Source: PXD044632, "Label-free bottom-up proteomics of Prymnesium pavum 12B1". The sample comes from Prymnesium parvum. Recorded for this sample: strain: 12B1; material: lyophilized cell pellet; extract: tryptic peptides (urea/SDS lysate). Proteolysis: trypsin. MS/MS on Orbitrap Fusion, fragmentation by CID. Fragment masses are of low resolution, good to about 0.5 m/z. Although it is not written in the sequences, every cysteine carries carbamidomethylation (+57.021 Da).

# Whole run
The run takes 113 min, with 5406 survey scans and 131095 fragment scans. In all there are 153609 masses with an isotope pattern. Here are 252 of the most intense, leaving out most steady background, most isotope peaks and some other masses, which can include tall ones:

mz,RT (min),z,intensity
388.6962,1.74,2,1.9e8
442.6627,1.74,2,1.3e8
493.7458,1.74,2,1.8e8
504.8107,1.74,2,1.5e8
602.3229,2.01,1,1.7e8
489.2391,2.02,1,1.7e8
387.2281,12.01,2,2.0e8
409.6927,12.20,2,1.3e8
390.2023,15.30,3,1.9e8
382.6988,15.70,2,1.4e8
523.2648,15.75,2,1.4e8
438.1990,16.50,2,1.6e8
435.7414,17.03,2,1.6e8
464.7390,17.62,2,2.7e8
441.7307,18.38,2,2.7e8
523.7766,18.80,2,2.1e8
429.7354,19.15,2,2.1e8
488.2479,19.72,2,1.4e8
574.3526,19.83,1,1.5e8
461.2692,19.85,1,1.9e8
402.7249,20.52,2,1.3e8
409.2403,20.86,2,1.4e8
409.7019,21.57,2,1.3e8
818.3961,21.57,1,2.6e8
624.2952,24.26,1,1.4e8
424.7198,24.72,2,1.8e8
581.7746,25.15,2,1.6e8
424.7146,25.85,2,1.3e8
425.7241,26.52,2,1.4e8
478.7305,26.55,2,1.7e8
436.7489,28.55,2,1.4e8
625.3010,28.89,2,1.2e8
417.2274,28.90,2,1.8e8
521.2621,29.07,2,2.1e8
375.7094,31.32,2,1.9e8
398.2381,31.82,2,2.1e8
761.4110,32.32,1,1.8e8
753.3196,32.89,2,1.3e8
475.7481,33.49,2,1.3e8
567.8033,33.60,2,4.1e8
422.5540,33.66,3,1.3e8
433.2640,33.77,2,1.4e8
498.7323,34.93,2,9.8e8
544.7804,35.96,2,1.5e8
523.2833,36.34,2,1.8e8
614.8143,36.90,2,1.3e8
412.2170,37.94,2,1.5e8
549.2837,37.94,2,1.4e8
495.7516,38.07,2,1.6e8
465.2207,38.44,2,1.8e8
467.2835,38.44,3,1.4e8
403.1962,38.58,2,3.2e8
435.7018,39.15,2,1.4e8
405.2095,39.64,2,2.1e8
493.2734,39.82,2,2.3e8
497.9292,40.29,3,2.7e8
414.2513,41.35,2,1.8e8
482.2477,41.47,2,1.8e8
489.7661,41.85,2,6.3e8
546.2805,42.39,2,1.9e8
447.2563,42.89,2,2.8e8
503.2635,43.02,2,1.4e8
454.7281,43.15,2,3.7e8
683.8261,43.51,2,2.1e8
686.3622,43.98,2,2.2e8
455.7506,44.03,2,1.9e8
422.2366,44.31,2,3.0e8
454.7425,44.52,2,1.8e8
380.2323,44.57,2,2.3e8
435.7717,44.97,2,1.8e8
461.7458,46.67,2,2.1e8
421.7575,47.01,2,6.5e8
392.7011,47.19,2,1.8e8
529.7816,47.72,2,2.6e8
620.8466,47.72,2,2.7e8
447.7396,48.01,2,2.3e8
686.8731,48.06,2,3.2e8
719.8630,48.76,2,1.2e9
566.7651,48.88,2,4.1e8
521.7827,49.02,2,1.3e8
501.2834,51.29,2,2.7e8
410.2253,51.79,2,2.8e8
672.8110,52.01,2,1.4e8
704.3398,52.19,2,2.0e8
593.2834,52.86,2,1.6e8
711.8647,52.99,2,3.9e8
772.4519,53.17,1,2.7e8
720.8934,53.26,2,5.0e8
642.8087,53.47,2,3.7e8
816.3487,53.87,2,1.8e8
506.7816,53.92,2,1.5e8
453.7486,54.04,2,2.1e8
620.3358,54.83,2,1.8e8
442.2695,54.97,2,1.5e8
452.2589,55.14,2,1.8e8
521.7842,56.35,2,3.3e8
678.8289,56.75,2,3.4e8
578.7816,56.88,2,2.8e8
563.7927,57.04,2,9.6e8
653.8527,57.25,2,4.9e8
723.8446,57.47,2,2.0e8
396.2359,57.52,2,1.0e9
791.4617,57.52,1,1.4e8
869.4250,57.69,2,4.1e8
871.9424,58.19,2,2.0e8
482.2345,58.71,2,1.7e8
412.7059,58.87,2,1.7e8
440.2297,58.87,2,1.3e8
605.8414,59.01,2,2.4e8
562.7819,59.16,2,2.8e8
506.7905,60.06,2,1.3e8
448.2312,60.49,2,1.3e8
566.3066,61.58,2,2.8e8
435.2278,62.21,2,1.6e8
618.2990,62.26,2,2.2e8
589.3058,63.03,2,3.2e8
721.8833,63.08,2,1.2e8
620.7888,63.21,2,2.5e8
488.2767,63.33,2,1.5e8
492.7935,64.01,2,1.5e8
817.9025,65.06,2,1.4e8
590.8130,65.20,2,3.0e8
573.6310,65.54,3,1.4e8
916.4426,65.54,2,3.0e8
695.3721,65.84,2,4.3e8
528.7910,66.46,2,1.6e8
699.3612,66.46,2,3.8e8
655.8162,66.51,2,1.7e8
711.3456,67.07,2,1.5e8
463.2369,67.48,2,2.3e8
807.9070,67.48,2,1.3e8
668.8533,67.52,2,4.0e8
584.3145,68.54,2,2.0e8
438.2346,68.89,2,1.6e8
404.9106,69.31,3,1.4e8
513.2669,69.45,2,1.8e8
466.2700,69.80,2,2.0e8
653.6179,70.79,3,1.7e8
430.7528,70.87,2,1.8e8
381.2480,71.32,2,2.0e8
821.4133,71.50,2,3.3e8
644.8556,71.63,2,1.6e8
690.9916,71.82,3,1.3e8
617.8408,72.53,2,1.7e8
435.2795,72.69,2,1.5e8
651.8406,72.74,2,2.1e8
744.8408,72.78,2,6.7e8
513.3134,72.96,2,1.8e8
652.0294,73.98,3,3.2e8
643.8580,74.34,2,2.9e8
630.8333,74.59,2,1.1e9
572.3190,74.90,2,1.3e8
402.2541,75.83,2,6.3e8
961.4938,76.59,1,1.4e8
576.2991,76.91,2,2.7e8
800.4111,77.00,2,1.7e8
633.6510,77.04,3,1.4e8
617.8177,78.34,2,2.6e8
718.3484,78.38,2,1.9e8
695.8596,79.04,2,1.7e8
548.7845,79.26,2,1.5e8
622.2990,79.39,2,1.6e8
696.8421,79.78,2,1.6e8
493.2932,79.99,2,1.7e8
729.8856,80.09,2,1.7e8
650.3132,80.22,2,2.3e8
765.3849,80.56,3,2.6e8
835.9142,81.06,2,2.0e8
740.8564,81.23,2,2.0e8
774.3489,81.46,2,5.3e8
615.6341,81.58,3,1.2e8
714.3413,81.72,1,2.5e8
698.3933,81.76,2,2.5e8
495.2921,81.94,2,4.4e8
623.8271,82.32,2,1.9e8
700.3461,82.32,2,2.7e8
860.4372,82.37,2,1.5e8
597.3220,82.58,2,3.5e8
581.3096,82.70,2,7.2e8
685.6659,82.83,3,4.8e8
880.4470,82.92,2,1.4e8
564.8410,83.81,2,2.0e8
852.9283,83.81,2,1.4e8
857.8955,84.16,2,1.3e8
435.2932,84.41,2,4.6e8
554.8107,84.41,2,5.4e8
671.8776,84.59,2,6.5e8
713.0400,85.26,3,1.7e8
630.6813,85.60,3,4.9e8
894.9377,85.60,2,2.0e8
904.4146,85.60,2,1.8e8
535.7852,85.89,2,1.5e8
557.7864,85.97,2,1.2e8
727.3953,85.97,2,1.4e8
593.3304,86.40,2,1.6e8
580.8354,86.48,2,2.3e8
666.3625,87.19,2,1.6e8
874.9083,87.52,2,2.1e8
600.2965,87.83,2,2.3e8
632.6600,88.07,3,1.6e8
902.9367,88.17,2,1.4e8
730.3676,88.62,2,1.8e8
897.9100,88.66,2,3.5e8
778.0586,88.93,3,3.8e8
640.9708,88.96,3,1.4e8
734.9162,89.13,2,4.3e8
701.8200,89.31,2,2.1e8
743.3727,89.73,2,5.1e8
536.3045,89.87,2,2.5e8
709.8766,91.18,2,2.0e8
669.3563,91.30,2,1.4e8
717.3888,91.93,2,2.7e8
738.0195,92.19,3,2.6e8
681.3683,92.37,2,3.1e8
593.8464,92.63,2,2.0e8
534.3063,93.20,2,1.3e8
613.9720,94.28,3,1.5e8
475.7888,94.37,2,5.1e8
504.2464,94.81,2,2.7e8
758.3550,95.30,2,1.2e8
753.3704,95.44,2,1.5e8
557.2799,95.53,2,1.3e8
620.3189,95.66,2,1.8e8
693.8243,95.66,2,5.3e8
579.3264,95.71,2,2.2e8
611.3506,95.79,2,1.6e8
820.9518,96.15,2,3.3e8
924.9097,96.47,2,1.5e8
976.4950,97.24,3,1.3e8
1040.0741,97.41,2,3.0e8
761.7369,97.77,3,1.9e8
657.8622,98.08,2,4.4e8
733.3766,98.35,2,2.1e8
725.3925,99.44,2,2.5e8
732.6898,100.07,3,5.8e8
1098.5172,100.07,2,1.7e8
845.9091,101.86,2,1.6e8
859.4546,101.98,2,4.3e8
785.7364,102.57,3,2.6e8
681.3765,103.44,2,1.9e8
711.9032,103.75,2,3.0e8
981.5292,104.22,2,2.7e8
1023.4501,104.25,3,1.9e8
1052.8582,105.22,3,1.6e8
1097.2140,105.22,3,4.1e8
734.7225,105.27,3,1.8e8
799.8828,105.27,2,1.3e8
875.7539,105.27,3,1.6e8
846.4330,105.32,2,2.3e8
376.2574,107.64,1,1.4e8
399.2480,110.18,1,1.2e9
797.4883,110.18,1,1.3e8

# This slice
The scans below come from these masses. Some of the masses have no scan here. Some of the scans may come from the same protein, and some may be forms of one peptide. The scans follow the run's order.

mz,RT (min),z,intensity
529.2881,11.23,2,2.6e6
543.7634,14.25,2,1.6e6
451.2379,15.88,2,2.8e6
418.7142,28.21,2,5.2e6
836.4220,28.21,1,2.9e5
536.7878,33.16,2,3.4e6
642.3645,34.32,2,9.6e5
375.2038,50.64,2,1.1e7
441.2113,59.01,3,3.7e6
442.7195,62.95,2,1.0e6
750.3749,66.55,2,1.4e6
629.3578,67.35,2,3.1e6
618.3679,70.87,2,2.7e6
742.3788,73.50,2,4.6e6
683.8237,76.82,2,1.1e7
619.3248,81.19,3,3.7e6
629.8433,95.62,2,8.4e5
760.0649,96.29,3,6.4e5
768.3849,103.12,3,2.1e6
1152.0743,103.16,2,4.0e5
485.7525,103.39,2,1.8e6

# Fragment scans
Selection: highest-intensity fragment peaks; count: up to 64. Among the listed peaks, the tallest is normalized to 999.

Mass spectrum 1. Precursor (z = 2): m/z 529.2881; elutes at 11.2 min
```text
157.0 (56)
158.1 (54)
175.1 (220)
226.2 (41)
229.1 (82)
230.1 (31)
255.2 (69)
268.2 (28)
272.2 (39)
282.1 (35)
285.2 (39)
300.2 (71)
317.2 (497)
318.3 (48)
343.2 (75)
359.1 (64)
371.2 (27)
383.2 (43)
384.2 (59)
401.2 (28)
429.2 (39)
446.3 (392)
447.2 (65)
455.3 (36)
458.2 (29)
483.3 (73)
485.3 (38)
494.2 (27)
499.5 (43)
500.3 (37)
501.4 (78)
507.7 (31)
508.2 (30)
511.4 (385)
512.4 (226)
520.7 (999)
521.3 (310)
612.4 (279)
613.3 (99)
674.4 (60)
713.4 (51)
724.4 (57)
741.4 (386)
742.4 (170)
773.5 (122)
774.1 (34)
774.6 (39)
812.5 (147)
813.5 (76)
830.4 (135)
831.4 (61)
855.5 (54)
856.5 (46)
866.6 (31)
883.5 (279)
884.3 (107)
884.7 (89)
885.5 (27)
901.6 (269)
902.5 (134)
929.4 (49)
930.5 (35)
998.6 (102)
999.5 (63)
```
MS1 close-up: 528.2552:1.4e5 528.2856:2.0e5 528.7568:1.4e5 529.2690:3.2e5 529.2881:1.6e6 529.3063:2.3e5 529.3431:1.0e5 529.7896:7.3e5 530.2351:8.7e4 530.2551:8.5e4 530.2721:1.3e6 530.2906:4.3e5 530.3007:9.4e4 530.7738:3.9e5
Suggested sequence: RQVVEEAAR
Confidence in the match: high
From: 1-deoxy-D-xylulose 5-phosphate reductoisomerase, apicoplastic (AB1Y20_022848, A0AB34JEX5)
Ions assigned: precursor-H2O++ at 520.7; y3 at 317.2; y4 at 446.3; b6 at 741.4; b5 at 612.4; b8 at 883.5; y8 at 901.6; y1 at 175.1; b6 M+1 at 742.4; b7 at 812.5; y8 M+1 at 902.5; y7 at 773.5; b5 M+1 at 613.3; y2-NH3 at 229.1; b7 M+1 at 813.5; b4 at 483.3; y3-NH3 at 300.2; y4 M+1 at 447.2; y6 at 674.4; b3 at 384.2; b6-NH3 at 724.4; a8 at 855.5; a6 at 713.4; b2 at 285.2; y4-NH3 at 429.2; b2-NH3 at 268.2

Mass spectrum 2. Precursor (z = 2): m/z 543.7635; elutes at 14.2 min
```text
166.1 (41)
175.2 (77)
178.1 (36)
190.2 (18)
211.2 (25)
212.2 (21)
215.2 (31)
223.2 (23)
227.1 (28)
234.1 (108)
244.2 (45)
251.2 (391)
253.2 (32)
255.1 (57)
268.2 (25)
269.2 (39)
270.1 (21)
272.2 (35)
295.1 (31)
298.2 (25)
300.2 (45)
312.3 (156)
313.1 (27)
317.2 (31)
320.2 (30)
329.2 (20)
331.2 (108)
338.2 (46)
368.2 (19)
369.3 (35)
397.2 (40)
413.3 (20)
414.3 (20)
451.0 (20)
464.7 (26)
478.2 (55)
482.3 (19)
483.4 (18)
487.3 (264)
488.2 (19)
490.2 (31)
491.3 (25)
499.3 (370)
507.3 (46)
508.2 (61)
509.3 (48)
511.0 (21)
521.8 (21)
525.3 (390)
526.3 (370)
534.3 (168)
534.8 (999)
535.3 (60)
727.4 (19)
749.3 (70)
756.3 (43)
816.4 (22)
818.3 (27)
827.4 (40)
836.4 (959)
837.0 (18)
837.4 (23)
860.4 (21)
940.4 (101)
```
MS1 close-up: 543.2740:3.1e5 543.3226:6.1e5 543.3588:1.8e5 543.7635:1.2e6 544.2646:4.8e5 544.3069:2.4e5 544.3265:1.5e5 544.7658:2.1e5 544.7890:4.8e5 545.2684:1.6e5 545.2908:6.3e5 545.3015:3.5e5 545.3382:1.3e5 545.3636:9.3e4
Suggested sequence: IHSCEEAIK
Confidence in the match: fairly high
From: Acyl carrier protein (AB1Y20_002457, A0AB34J8M9)
Ions assigned: precursor-H2O++ at 534.8; y7 at 836.4; b2 at 251.2; y8++ at 487.3; b2-NH3 at 234.1; y3 at 331.2; b8 at 940.4; y6 at 749.3; b3 at 338.2; b6 at 756.3; b7 at 827.4; y5++ at 295.1; b3-H2O at 320.2; y7-H2O at 818.3; a2 at 223.2

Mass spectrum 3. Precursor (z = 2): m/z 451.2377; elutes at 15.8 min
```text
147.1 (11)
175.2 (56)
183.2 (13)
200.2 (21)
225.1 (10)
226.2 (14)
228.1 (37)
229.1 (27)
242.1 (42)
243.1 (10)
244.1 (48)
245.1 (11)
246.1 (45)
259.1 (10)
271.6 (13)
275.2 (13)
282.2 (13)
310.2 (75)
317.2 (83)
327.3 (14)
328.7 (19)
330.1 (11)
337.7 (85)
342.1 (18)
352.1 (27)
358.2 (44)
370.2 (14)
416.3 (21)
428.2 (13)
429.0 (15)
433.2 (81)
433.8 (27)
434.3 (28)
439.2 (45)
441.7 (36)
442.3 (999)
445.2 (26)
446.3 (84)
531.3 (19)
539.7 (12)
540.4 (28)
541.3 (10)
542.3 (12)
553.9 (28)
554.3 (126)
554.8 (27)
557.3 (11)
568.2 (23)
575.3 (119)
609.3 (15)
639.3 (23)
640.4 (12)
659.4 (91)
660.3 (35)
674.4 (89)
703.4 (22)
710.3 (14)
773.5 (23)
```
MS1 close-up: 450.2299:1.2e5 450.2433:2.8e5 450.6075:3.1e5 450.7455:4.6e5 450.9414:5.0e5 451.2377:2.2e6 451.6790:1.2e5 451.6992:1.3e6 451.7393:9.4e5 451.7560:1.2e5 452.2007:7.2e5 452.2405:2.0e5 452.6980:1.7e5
Compared with scan 1, this peptide measures about 156.10 Da lighter. Recurring here: that scan's y1, y3, y4, y6 and y7.
Suggested sequence: QVVEEAAR
Confidence in the match: high
From: 1-deoxy-D-xylulose 5-phosphate reductoisomerase, apicoplastic (AB1Y20_022848, A0AB34JEX5)
Ions assigned: precursor-H2O++ at 442.3; y5 at 575.3; y6 at 674.4; y6++ at 337.7; y4 at 446.3; y3 at 317.2; b3-NH3 at 310.2; y1 at 175.2; b4-NH3 at 439.2; y2 at 246.1; y7 at 773.5; b5-NH3 at 568.2; b6-NH3 at 639.3; a2 at 200.2; b6-NH3 M+1 at 640.4

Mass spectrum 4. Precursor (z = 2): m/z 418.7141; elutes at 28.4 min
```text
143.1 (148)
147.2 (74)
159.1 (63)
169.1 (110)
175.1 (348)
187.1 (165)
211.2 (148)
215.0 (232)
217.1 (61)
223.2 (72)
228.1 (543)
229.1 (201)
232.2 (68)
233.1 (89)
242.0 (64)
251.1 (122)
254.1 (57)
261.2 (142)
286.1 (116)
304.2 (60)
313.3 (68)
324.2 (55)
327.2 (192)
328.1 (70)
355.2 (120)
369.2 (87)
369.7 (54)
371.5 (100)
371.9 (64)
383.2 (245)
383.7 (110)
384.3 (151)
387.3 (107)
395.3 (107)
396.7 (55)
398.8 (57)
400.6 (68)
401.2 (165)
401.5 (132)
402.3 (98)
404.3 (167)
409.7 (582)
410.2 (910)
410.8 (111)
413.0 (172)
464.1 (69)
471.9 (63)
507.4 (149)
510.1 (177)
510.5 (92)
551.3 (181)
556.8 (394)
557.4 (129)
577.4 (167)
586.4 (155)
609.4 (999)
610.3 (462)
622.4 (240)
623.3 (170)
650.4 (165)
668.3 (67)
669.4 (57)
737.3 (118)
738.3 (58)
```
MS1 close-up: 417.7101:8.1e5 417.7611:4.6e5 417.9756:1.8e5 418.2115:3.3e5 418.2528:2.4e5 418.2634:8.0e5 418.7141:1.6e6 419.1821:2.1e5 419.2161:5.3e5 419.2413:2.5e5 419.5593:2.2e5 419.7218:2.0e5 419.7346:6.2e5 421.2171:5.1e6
Suggested sequence: VQVDYGR
Confidence in the match: high
From: 1-deoxy-D-xylulose 5-phosphate reductoisomerase, apicoplastic (AB1Y20_022848, A0AB34JEX5)
Ions assigned: y5 at 609.4; precursor-H2O++ at 409.7; b2 at 228.1; y5 M+1 at 610.3; y1 at 175.1; b3 at 327.2; y4 at 510.1; b2-NH3 at 211.2; y6 at 737.3; y3 at 395.3; y6++ at 369.2; y2 at 232.2; y6 M+1 at 738.3

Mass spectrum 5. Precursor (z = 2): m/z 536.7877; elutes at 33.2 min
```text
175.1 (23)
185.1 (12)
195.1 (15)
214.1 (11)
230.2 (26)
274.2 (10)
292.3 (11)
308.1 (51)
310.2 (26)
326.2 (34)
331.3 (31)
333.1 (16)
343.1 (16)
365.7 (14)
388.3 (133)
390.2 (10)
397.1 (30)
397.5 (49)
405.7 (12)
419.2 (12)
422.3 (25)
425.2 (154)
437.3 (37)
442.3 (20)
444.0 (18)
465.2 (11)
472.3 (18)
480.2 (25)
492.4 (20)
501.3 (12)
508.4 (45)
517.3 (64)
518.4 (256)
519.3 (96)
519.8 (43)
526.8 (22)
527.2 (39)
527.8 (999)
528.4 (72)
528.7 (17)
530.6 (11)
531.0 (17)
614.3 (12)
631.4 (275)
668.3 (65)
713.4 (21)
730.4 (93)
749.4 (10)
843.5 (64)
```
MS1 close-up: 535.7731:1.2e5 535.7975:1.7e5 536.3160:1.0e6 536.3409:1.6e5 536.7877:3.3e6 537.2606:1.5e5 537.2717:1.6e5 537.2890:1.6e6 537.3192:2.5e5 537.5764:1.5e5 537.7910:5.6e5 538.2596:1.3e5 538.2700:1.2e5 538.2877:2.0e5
Suggested sequence: QTIVNEGGVR
Confidence in the match: high
From: Uncharacterized protein (AB1Y20_009101, A0AB34K402)
Ions assigned: precursor-H2O++ at 527.8; y6 at 631.4; b4-NH3 at 425.2; y4 at 388.3; y7 at 730.4; b6-NH3 at 668.3; y5 at 517.3; y8 at 843.5; b3-NH3 at 326.2; y3 at 331.3; b2 at 230.2; y8++ at 422.3; y1 at 175.1; y7-NH3 at 713.4; b4 at 442.3; y2 at 274.2

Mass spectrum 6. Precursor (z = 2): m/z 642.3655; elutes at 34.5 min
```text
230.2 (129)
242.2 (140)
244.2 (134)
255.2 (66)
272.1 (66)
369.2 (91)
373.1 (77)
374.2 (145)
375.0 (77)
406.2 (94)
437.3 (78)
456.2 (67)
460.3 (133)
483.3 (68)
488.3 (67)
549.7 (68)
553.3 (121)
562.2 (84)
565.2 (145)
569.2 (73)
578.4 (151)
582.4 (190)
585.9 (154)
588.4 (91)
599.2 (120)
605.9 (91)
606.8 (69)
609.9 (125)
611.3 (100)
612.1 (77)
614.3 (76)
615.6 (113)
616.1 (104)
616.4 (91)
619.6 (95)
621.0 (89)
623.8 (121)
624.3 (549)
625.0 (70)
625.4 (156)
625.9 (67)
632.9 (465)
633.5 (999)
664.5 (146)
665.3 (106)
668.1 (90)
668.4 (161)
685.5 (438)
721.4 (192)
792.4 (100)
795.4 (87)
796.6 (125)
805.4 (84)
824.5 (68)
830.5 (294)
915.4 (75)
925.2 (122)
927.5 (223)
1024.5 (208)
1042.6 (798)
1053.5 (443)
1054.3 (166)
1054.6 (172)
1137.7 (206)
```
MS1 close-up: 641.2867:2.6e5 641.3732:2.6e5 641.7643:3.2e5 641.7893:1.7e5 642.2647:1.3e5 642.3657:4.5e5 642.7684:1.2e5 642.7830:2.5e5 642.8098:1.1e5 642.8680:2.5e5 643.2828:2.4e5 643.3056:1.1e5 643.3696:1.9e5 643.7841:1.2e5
Suggested sequence: unidentified

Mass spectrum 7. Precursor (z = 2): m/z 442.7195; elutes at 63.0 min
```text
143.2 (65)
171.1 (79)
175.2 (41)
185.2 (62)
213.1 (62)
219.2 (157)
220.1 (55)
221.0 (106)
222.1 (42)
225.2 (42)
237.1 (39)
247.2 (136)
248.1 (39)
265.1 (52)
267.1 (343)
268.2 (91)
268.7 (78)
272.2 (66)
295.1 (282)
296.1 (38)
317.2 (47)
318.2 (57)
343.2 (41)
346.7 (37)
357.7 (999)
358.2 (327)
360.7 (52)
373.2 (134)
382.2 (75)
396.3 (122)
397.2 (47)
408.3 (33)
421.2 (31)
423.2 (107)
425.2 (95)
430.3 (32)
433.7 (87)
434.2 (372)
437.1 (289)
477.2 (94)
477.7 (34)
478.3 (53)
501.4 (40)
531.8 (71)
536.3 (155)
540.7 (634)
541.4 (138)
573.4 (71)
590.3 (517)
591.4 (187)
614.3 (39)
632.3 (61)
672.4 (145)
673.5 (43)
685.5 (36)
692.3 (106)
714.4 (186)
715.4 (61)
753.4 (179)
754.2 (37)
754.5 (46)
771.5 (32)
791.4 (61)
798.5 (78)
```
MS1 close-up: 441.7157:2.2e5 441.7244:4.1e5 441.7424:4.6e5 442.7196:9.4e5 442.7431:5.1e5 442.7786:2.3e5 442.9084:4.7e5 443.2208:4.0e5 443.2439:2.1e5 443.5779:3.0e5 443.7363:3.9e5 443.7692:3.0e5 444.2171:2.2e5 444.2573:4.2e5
Suggested sequence: MYICLGK
Confidence in the match: low
From: Uncharacterized protein (AB1Y20_009101, A0AB34K402), if the peptide is right
Ions assigned: y5 at 590.3; a2 at 267.1; b2 at 295.1; y5 M+1 at 591.4; y6 at 753.4; y4 at 477.2; precursor-H2O++ at 433.7; y5-NH3 at 573.4; y3 at 317.2; y6 M+1 at 754.2; b3 at 408.3

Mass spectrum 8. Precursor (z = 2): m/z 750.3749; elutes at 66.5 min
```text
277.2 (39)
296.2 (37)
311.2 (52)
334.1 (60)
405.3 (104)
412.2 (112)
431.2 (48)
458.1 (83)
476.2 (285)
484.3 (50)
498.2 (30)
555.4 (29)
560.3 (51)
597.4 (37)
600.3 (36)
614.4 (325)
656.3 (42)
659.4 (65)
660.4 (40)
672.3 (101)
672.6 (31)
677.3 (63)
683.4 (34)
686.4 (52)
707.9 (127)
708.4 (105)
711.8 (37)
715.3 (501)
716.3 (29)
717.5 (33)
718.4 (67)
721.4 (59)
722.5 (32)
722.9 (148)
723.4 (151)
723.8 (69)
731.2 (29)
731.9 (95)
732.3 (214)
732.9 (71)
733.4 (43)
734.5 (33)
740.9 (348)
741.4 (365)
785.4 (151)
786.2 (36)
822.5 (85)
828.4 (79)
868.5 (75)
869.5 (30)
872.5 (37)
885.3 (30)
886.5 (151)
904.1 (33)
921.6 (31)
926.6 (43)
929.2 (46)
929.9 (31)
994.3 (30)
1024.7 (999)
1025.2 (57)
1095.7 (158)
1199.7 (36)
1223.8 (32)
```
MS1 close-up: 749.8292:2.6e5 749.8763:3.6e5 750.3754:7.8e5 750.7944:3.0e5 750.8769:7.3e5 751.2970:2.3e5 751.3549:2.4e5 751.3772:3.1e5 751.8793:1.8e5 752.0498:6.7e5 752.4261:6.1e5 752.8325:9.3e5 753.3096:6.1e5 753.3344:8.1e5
Suggested sequence: M[Oxidation]EGAAPVLTPDNLR
Confidence in the match: high
From: 1-deoxy-D-xylulose 5-phosphate reductoisomerase, apicoplastic (AB1Y20_022848, A0AB34JEX5)
Ions assigned: y9 at 1024.7; y6 at 715.3; precursor-H2O++ at 741.4; y5 at 614.4; b5 at 476.2; y10 at 1095.7; b9 at 886.5; b8 at 785.4; b4 at 405.3; b7 at 672.3; b5-H2O at 458.1; y7 at 828.4; b3 at 334.1; b2 at 277.2; y5-NH3 at 597.4; y12 at 1223.8; y6 M+1 at 716.3

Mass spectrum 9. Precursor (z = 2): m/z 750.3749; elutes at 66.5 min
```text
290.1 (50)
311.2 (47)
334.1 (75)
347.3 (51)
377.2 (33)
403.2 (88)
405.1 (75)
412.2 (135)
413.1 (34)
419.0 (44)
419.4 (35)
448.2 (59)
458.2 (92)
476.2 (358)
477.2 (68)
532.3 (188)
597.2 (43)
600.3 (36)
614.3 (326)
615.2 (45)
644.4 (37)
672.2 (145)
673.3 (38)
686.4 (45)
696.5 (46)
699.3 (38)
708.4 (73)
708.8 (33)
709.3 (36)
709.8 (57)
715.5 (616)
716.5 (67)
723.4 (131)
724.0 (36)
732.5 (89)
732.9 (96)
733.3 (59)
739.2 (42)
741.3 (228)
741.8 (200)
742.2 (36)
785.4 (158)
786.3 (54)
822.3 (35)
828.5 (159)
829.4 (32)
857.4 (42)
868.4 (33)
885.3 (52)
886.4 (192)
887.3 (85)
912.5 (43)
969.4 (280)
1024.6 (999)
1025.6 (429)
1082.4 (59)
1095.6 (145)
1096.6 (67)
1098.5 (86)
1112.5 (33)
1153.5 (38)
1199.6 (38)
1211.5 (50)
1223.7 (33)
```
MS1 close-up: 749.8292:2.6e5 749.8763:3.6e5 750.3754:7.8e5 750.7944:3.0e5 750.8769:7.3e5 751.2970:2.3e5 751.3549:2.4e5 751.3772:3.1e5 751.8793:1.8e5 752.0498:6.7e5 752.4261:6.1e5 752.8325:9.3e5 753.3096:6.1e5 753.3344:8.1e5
Same precursor as scan 8 and at about the same time. Recurring here: scan 8's b8, b9, y5, y6, y7, y9, y10 and y12.
Suggested sequence: M[Oxidation]EGAAPVLTPDNLR
Confidence in the match: high
From: 1-deoxy-D-xylulose 5-phosphate reductoisomerase, apicoplastic (AB1Y20_022848, A0AB34JEX5)
Ions assigned: y9 at 1024.6; y6 at 715.5; y9 M+1 at 1025.6; b5 at 476.2; y5 at 614.3; precursor-H2O++ at 741.3; b9 at 886.4; y7 at 828.5; b8 at 785.4; b7 at 672.2; y10 at 1095.6; b5-H2O at 458.2; b11 at 1098.5; b9 M+1 at 887.3; b3 at 334.1; b4 at 405.1; b5 M+1 at 477.2; y10 M+1 at 1096.6; y6 M+1 at 716.5; a5 at 448.2; b8 M+1 at 786.3; y5 M+1 at 615.2; y5-NH3 at 597.2; b7 M+1 at 673.3; b9-H2O at 868.4; y12 at 1223.7; a4 at 377.2; y7 M+1 at 829.4

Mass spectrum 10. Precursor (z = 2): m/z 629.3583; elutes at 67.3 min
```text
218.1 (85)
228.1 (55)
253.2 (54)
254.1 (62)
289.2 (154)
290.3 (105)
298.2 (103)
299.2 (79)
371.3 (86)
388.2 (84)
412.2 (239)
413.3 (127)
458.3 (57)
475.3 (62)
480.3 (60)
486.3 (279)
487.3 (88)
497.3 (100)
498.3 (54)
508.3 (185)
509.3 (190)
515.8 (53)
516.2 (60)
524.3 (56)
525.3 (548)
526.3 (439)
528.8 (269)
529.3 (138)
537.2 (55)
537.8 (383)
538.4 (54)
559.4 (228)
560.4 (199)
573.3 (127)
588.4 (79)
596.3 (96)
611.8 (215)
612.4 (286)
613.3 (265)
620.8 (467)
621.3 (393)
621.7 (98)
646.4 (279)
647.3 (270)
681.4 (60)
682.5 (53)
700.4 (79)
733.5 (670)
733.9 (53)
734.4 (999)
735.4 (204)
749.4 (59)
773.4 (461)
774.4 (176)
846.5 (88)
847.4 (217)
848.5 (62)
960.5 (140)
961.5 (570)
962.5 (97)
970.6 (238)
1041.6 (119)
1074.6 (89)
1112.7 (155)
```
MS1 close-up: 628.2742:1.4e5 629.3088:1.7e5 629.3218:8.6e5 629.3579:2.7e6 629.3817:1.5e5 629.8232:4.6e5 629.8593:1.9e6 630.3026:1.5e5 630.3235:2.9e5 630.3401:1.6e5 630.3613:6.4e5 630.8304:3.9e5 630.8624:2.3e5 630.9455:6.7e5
Suggested sequence: ALINLSSGNVAAK
Confidence in the match: high
From: Uncharacterized protein (AB1Y20_009101, A0AB34K402)
Ions assigned: y8 at 733.5; b5 at 525.3; precursor-H2O++ at 620.8; precursor-NH3++ at 621.3; b6 at 612.4; y7 at 646.4; b4 at 412.2; y6 at 559.4; b5-NH3 at 508.3; y3 at 289.2; y10 at 960.5; b3 at 298.2; y9 at 846.5; y4-NH3 at 371.3; y2 at 218.1; y4 at 388.2; b7-H2O at 681.4

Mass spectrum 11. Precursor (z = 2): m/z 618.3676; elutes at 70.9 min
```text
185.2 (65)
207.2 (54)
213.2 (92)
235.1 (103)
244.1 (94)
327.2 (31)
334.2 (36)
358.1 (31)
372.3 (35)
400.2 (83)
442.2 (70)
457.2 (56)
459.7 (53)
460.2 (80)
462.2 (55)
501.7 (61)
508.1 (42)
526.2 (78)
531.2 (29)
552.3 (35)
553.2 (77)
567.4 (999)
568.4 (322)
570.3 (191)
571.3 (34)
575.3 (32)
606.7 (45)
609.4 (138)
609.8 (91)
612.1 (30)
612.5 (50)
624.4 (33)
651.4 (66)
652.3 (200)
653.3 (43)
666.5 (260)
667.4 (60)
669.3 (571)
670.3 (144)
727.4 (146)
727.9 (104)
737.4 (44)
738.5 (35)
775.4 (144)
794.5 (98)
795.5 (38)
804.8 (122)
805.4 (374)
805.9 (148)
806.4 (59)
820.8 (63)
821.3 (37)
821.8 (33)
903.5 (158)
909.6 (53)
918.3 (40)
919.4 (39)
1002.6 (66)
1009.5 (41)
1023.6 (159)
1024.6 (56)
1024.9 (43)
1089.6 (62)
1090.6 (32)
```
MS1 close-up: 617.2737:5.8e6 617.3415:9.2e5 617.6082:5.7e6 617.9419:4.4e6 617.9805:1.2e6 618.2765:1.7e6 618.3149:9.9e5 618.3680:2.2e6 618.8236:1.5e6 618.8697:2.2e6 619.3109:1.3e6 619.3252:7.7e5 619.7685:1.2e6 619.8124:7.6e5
Suggested sequence: IVNDGAVPPLIK
Confidence in the match: high
From: Uncharacterized protein (AB1Y20_009101, A0AB34K402)
Ions assigned: y5 at 567.4; b7 at 669.3; y5 M+1 at 568.4; y6 at 666.5; b7-NH3 at 652.3; b6 at 570.3; y10 at 1023.6; b7 M+1 at 670.3; precursor-H2O++ at 609.4; y8 at 794.5; b2 at 213.2; b6-NH3 at 553.2; b4 at 442.2; b7-H2O at 651.4; a2 at 185.2; b11 at 1089.6; y6 M+1 at 667.4; y10 M+1 at 1024.6; y9 at 909.6; y7 at 737.4; b7-NH3 M+1 at 653.3; y8 M+1 at 795.5; b6-H2O at 552.3; b6 M+1 at 571.3; b11 M+1 at 1090.6; b3 at 327.2

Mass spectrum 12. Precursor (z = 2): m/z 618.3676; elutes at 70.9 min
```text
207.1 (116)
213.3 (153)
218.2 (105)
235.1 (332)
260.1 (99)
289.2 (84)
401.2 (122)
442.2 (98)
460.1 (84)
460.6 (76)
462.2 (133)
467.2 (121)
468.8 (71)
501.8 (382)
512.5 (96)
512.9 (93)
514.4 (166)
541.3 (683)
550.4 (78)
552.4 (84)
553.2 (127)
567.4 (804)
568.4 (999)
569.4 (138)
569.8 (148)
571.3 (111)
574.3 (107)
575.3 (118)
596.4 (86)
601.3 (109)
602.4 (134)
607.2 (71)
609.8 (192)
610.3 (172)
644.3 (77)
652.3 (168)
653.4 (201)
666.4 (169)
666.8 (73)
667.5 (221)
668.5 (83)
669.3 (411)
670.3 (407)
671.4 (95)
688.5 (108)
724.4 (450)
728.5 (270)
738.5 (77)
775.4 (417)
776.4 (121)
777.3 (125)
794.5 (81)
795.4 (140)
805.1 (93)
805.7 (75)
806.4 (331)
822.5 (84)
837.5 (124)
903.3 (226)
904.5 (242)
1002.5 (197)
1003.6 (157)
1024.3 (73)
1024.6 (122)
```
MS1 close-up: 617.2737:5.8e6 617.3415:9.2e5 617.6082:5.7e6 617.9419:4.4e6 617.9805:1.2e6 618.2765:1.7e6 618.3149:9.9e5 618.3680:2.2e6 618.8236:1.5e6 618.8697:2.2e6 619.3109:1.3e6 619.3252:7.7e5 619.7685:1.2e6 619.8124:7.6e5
Same precursor as scan 11 and at about the same time. Recurring here: that scan's b2, b4, b7, y5, y6 and y8.
Suggested sequence: IVNDGAVPPLIK
Confidence in the match: fairly high
From: Uncharacterized protein (AB1Y20_009101, A0AB34K402)
Ions assigned: y5 at 567.4; b7 at 669.3; y6 at 666.4; b7-NH3 at 652.3; b2 at 213.3; b6-NH3 at 553.2; y2 at 260.1; b4 at 442.2; y10++ at 512.5; y8 at 794.5; y5-NH3 at 550.4; a8 at 738.5

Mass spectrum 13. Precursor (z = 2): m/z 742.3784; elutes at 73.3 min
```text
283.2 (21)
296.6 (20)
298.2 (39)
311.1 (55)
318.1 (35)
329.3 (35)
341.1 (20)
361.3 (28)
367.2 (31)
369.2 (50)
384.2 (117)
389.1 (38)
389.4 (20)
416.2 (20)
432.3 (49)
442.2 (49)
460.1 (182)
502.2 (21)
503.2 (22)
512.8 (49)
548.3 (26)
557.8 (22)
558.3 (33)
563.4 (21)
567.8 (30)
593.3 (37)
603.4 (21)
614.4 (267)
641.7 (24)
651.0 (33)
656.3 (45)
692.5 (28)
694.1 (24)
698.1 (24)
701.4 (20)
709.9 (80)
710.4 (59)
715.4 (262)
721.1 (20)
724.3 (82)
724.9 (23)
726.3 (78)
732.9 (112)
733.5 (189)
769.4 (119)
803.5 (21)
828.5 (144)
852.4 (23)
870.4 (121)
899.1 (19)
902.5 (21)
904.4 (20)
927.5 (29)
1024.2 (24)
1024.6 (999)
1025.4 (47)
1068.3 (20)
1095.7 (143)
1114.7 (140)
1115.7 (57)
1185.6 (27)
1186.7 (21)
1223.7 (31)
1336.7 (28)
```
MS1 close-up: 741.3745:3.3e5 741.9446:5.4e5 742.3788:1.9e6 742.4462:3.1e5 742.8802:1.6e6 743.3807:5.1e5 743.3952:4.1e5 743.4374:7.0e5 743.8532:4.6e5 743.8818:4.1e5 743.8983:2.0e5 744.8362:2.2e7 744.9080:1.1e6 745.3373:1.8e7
Compared with scan 8, the neutral mass is about 15.99 Da lighter. Recurring here: that scan's y5, y6, y7, y9, y10 and y12. Moved by the same mass: that scan's b3 to 318.1, b4 to 389.1, b5 to 460.1, b7 to 656.3, b8 to 769.4.
Suggested sequence: MEGAAPVLTPDNLR
Confidence in the match: high
From: 1-deoxy-D-xylulose 5-phosphate reductoisomerase, apicoplastic (AB1Y20_022848, A0AB34JEX5)
Ions assigned: y9 at 1024.6; y5 at 614.4; y6 at 715.4; precursor-H2O++ at 733.5; b5 at 460.1; y7 at 828.5; y10 at 1095.7; b9 at 870.4; b8 at 769.4; y3-H2O at 384.2; a5 at 432.3; b5-H2O at 442.2; y9++ at 512.8; b7 at 656.3; b4 at 389.1; b3 at 318.1; y12 at 1223.7; y8 at 927.5; y10++ at 548.3; b9-H2O at 852.4

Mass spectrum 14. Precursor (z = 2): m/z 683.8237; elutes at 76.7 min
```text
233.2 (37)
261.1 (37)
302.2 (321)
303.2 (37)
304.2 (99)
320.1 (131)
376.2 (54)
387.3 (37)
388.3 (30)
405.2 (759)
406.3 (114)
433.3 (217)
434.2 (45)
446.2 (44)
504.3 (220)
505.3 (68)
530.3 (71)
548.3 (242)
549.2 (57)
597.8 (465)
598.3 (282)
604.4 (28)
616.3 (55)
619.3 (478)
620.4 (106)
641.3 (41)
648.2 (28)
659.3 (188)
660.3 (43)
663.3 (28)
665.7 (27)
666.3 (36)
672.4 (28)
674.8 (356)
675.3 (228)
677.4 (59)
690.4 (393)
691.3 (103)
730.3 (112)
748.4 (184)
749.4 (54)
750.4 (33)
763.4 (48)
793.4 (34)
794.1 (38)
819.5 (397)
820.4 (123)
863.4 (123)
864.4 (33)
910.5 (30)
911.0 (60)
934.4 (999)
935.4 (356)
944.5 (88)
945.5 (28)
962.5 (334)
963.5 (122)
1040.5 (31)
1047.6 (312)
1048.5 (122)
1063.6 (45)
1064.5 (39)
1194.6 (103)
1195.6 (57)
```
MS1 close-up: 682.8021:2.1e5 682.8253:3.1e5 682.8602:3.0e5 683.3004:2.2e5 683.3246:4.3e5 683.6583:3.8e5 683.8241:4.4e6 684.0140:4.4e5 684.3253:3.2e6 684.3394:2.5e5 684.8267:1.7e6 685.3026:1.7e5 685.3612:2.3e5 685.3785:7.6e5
Suggested sequence: ATFLDEADVTER
Confidence in the match: high
From: Acyl carrier protein (AB1Y20_002457, A0AB34J8M9)
Ions assigned: y8 at 934.4; y3 at 405.2; y5 at 619.3; y10++ at 597.8; y7 at 819.5; y6 at 690.4; precursor-H2O++ at 674.8; y8 M+1 at 935.4; b9 at 962.5; b3-H2O at 302.2; y9 at 1047.6; b5 at 548.3; y4 at 504.3; b4 at 433.3; b6-H2O at 659.3; b7 at 748.4; b3 at 320.1; y7 M+1 at 820.4; b8 at 863.4; b9 M+1 at 963.5; y9 M+1 at 1048.5; y3 M+1 at 406.3; b7-H2O at 730.3; y5 M+1 at 620.4; y10 at 1194.6; y6 M+1 at 691.3; y2 at 304.2; b9-H2O at 944.5; b5-H2O at 530.3; y4 M+1 at 505.3; b6 at 677.4; y10 M+1 at 1195.6; b5 M+1 at 549.2; b7 M+1 at 749.4; b4 M+1 at 434.2; b10 at 1063.6; b6-H2O M+1 at 660.3; y3-H2O at 387.3; b8 M+1 at 864.4; y6-H2O at 672.4

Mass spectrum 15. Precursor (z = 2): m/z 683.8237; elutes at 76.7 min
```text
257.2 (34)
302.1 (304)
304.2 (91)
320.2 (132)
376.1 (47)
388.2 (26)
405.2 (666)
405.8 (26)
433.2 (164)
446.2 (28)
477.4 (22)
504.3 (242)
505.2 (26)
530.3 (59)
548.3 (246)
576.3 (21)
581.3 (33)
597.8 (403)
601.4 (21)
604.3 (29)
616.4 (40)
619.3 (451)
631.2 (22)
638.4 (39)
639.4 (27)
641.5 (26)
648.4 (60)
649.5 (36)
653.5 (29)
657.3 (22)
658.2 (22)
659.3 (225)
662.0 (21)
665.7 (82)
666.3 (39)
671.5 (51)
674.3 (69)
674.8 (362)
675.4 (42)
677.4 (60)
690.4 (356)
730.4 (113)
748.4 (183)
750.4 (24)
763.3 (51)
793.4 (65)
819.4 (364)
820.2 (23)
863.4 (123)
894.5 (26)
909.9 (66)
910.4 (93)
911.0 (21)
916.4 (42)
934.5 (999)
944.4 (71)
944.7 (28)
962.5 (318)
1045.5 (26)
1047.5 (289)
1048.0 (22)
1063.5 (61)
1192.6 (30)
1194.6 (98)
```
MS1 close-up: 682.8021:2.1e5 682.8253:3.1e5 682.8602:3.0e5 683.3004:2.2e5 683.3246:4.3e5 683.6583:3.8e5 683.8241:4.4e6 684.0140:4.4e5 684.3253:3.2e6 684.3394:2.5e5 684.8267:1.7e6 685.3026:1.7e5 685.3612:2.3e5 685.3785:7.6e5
The same precursor as scan 14 and at about the same time. Shared peaks include scan 14's y4, y5, y6, y7, y8, y9, y10 and y10++.
Suggested sequence: ATFLDEADVTER
Confidence in the match: high
From: Acyl carrier protein (AB1Y20_002457, A0AB34J8M9)
Ions assigned: y8 at 934.5; y3 at 405.2; y5 at 619.3; y10++ at 597.8; y7 at 819.4; precursor-H2O++ at 674.8; y6 at 690.4; b9 at 962.5; b3-H2O at 302.1; y9 at 1047.5; b5 at 548.3; y4 at 504.3; b6-H2O at 659.3; b7 at 748.4; b4 at 433.2; b3 at 320.2; b8 at 863.4; b7-H2O at 730.4; y10 at 1194.6; y2 at 304.2; b9-H2O at 944.4; b10 at 1063.5; b6 at 677.4; y11++ at 648.4; b5-H2O at 530.3; y8-H2O at 916.4; b11 at 1192.6; b10-H2O at 1045.5; y3-NH3 at 388.2; y4 M+1 at 505.2; y5-H2O at 601.4

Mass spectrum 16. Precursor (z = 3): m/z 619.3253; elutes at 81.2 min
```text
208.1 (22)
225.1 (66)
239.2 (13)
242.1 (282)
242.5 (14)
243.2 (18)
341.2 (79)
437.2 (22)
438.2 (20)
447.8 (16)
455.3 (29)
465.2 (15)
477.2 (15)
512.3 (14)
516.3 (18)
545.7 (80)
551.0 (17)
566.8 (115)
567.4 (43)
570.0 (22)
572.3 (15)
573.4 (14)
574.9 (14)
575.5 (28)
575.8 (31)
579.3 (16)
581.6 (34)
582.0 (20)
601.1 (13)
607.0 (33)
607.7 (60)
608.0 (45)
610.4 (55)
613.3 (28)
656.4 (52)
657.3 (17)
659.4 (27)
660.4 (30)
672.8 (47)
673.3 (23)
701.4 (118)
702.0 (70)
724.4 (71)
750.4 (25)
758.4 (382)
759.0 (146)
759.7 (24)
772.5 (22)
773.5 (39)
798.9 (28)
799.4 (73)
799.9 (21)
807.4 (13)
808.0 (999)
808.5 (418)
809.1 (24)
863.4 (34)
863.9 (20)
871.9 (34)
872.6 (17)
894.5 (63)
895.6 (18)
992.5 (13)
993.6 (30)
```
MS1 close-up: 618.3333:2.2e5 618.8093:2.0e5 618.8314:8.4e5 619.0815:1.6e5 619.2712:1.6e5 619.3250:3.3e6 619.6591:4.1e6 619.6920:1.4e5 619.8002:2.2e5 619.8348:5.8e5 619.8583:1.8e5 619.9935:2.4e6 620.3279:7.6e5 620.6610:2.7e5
Suggested sequence: IQVNGPDTHPVYQFLK
Confidence in the match: high
From: Glutathione peroxidase (AB1Y20_016404, A0AB34ICM8)
Ions assigned: y14++ at 808.0; y13++ at 758.4; b2 at 242.1; y12++ at 701.4; y9++ at 566.8; b3 at 341.2; b7 at 724.4; b2-NH3 at 225.1; y7 at 894.5; y11++ at 672.8; y15++ at 871.9; b4 at 455.3; b4-H2O at 437.2; y7 M+1 at 895.6

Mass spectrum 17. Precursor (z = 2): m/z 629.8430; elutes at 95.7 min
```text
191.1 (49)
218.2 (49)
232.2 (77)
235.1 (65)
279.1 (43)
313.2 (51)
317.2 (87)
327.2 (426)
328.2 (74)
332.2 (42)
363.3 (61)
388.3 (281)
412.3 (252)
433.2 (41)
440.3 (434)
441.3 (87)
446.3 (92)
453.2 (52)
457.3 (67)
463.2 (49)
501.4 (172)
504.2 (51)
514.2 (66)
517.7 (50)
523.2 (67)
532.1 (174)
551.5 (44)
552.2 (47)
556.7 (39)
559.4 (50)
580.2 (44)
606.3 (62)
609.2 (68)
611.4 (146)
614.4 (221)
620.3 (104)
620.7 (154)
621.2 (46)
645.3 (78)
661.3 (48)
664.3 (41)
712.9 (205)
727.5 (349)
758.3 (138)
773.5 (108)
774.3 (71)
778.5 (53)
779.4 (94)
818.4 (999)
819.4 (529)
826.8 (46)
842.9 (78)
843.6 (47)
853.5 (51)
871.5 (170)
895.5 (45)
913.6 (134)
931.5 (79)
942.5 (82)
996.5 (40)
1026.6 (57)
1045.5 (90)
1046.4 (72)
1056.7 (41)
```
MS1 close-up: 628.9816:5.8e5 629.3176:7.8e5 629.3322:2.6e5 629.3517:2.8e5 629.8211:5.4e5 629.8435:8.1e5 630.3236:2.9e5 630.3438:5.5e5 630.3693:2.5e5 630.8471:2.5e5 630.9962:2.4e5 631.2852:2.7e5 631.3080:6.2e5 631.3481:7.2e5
Suggested sequence: SDDDVLLLAVAK
Confidence in the match: high
From: Uncharacterized protein (AB1Y20_009101, A0AB34K402)
Ions assigned: y7 at 727.5; y4 at 388.3; y6 at 614.4; b5 at 532.1; y5 at 501.4; b8 at 871.5; precursor-H2O++ at 620.7; b7 at 758.3; y3 at 317.2; b9 at 942.5; b6 at 645.3; b5-H2O at 514.2; b8-H2O at 853.5; a5 at 504.2; y2 at 218.2; y10 at 1056.7; b4 at 433.2

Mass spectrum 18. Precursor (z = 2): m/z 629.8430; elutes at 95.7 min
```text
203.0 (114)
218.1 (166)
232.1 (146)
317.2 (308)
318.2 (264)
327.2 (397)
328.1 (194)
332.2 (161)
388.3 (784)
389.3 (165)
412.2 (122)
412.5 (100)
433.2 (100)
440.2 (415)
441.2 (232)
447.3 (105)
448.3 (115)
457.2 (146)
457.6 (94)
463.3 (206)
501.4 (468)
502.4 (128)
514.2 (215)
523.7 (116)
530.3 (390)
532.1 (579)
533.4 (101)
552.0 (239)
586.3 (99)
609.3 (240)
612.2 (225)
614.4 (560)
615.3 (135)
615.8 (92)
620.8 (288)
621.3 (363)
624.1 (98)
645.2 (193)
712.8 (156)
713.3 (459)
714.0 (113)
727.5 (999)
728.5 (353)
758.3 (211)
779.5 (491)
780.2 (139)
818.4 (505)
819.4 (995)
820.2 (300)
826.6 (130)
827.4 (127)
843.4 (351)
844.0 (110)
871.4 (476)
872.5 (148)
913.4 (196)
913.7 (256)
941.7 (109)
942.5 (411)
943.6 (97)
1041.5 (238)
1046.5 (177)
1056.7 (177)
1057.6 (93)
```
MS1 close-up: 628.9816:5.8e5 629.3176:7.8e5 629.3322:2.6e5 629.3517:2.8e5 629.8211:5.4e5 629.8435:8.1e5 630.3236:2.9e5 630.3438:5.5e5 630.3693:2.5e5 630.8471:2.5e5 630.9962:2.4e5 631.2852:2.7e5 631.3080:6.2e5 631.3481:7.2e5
The same precursor as scan 17 and at about the same time. Shared peaks include scan 17's b9, y2, y3, y4, y5, y6, y7 and y10.
Suggested sequence: SDDDVLLLAVAK
Confidence in the match: high
From: Uncharacterized protein (AB1Y20_009101, A0AB34K402)
Ions assigned: y7 at 727.5; y4 at 388.3; b5 at 532.1; y6 at 614.4; b8 at 871.4; y5 at 501.4; b9 at 942.5; precursor-H2O++ at 621.3; y7 M+1 at 728.5; y3 at 317.2; b10 at 1041.5; b5-H2O at 514.2; b7 at 758.3; b6 at 645.2; y10 at 1056.7; y2 at 218.1; y4 M+1 at 389.3; b8 M+1 at 872.5; y6 M+1 at 615.3; y8 at 826.6; y5 M+1 at 502.4; b2 at 203.0; y9 at 941.7; b4 at 433.2; b9 M+1 at 943.6; y10 M+1 at 1057.6

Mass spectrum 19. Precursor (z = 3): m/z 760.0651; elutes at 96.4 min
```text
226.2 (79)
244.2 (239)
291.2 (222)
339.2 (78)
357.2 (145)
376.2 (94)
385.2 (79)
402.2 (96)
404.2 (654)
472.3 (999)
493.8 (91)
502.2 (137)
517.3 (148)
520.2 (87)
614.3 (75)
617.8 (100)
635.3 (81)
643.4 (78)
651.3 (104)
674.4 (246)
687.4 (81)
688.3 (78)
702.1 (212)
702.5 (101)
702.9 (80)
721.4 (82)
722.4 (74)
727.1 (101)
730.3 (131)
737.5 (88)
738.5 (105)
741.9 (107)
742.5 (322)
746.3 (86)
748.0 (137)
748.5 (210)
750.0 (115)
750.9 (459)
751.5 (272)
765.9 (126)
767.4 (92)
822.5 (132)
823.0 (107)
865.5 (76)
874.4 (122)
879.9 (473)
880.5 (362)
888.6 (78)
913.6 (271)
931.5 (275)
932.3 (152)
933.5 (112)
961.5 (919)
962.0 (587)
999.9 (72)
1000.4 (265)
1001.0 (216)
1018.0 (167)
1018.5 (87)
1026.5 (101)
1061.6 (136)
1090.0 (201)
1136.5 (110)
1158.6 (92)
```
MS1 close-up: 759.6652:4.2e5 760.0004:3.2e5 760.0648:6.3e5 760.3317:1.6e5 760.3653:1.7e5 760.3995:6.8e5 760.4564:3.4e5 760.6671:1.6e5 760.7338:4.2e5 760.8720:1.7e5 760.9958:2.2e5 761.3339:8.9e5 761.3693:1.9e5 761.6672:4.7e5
Suggested sequence: VGSLYDLSAASLDGKESIPLSR
Confidence in the match: high
From: Glutathione peroxidase (AB1Y20_016404, A0AB34ICM8)
Ions assigned: y4 at 472.3; y18++ at 961.5; y17++ at 879.9; b3 at 244.2; b7 at 748.5; y21++ at 1090.0; y19++ at 1018.0; b4 or y3-H2O at 357.2; b5-H2O at 502.2; y20++ at 1061.6; y16++ at 822.5; y15++ at 765.9; y12++ at 651.3; y9++ at 493.8; b6 at 635.3; b3-H2O at 226.2; b9-H2O at 888.6; b4-H2O at 339.2; b20-H2O++ at 999.9

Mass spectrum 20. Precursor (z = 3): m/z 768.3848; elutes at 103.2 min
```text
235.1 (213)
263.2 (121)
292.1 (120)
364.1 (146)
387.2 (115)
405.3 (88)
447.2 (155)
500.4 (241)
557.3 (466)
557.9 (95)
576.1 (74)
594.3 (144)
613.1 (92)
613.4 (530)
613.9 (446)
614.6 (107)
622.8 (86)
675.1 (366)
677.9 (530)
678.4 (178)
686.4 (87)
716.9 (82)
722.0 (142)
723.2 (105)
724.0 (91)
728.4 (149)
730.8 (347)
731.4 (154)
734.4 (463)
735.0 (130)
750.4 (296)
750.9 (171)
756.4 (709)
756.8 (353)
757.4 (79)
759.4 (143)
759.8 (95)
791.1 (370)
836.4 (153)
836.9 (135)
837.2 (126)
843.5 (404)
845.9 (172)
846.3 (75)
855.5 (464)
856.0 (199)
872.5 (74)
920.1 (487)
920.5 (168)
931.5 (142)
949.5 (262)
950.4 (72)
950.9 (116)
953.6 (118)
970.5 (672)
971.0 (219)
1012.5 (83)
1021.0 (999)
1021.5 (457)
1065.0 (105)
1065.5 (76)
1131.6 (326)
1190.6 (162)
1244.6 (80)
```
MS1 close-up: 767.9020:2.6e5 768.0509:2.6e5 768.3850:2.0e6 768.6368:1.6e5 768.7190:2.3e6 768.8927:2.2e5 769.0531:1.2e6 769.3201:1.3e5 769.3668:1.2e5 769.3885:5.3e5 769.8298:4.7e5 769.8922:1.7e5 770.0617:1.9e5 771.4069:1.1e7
Suggested sequence: DFTTEELIQLNRDDPELVR
Confidence in the match: high
From: 1-deoxy-D-xylulose 5-phosphate reductoisomerase, apicoplastic (AB1Y20_022848, A0AB34JEX5)
Ions assigned: y17++ at 1021.0; y16++ at 970.5; y11++ at 677.9; y5 at 613.4; y15++ at 920.1; y9++ at 557.3; y14++ at 855.5; y12++ at 734.4; y10++ or y15+++ at 613.9; y7 at 843.5; y13++ at 791.1; b12++ at 730.8; b8 at 949.5; y8++ at 500.4; a2 at 235.1; b14++ at 845.9; b10 at 1190.6; b4-H2O at 447.2; b7 at 836.4; y6 at 728.4; b3 at 364.1; b5 at 594.3; b8-H2O at 931.5; b12-H2O++ at 722.0; b2 at 263.2; y3 at 387.2; b18++ at 1065.0; b5-H2O at 576.1; b8 M+1 at 950.4

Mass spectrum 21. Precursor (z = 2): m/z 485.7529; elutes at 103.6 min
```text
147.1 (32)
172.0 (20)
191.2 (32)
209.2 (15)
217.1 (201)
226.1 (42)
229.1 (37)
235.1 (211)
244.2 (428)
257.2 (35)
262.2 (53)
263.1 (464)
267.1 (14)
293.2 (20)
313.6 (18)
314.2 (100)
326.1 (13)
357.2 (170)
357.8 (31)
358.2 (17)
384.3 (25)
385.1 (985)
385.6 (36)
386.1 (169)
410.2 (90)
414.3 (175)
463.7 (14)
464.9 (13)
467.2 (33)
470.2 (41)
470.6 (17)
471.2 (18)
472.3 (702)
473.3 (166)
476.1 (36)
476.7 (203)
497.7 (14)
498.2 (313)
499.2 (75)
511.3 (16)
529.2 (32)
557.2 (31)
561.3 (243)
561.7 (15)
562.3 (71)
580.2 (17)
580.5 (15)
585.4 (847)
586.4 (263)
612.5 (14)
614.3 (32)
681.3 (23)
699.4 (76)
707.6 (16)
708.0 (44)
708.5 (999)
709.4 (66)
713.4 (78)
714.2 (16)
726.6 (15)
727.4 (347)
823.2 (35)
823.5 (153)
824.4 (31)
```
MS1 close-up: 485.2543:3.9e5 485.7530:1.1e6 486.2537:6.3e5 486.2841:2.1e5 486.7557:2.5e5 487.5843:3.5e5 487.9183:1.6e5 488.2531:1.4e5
Suggested sequence: FDFFGIPK
Confidence in the match: high
From: 1-deoxy-D-xylulose 5-phosphate reductoisomerase, apicoplastic (AB1Y20_022848, A0AB34JEX5)
Ions assigned: y6 at 708.5; b2 at 263.1; y2 at 244.2; b6 at 727.4; y5 at 561.3; a2 at 235.1; precursor-H2O++ at 476.7; y4 at 414.3; y3 at 357.2; y7 at 823.5; b3 at 410.2; a6 at 699.4; y2-H2O at 226.1; a4 at 529.2; b5 at 614.3; y1 at 147.1; b7 at 824.4; b4 at 557.2

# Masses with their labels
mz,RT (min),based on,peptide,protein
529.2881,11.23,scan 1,RQVVEEAAR,"1-deoxy-D-xylulose 5-phosphate reductoisomerase, apicoplastic (A0AB34JEX5)"
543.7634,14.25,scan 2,IHSCEEAIK,Acyl carrier protein (A0AB34J8M9)
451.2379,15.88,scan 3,QVVEEAAR,"1-deoxy-D-xylulose 5-phosphate reductoisomerase, apicoplastic (A0AB34JEX5)"
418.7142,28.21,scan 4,VQVDYGR,"1-deoxy-D-xylulose 5-phosphate reductoisomerase, apicoplastic (A0AB34JEX5)"
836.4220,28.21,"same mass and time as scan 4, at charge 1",VQVDYGR,"1-deoxy-D-xylulose 5-phosphate reductoisomerase, apicoplastic (A0AB34JEX5)"
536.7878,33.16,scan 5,QTIVNEGGVR,Uncharacterized protein (A0AB34K402)
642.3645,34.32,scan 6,unknown,-
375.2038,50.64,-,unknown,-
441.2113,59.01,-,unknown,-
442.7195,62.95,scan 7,MYICLGK (uncertain),"Uncharacterized protein (A0AB34K402), if the peptide is right"
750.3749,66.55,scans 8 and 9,M[Oxidation]EGAAPVLTPDNLR,"1-deoxy-D-xylulose 5-phosphate reductoisomerase, apicoplastic (A0AB34JEX5)"
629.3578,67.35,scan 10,ALINLSSGNVAAK,Uncharacterized protein (A0AB34K402)
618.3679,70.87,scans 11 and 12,IVNDGAVPPLIK,Uncharacterized protein (A0AB34K402)
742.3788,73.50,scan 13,MEGAAPVLTPDNLR,"1-deoxy-D-xylulose 5-phosphate reductoisomerase, apicoplastic (A0AB34JEX5)"
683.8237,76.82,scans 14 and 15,ATFLDEADVTER,Acyl carrier protein (A0AB34J8M9)
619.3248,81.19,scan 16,IQVNGPDTHPVYQFLK,Glutathione peroxidase (A0AB34ICM8)
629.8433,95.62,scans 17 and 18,SDDDVLLLAVAK,Uncharacterized protein (A0AB34K402)
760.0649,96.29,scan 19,VGSLYDLSAASLDGKESIPLSR,Glutathione peroxidase (A0AB34ICM8)
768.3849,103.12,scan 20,DFTTEELIQLNRDDPELVR,"1-deoxy-D-xylulose 5-phosphate reductoisomerase, apicoplastic (A0AB34JEX5)"
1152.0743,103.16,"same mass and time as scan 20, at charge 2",DFTTEELIQLNRDDPELVR,"1-deoxy-D-xylulose 5-phosphate reductoisomerase, apicoplastic (A0AB34JEX5)"
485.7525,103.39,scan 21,FDFFGIPK,"1-deoxy-D-xylulose 5-phosphate reductoisomerase, apicoplastic (A0AB34JEX5)"

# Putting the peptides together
- Scans 1, 3, 4, 8, 9, 13, 20 and 21: 6 peptides of 1-deoxy-D-xylulose 5-phosphate reductoisomerase, apicoplastic (AB1Y20_022848, A0AB34JEX5). These scans cover residues 35-48, 230-248, 335-341, 401-408 and 439-447 of its 455 residues.
- Scans 2, 14 and 15: 2 peptides of Acyl carrier protein (AB1Y20_002457, A0AB34J8M9). These scans cover residues 52-63 and 119-127 of its 136 residues.
- Scans 5, 10, 11, 12, 17 and 18: 4 peptides of Uncharacterized protein (AB1Y20_009101, A0AB34K402). These scans cover residues 554-588 and 622-633 of its 789 residues. Scan 7 may belong here too.
- Scans 16 and 19: 2 peptides of Glutathione peroxidase (AB1Y20_016404, A0AB34ICM8). These scans cover residues 49-70 and 125-140 of its 196 residues.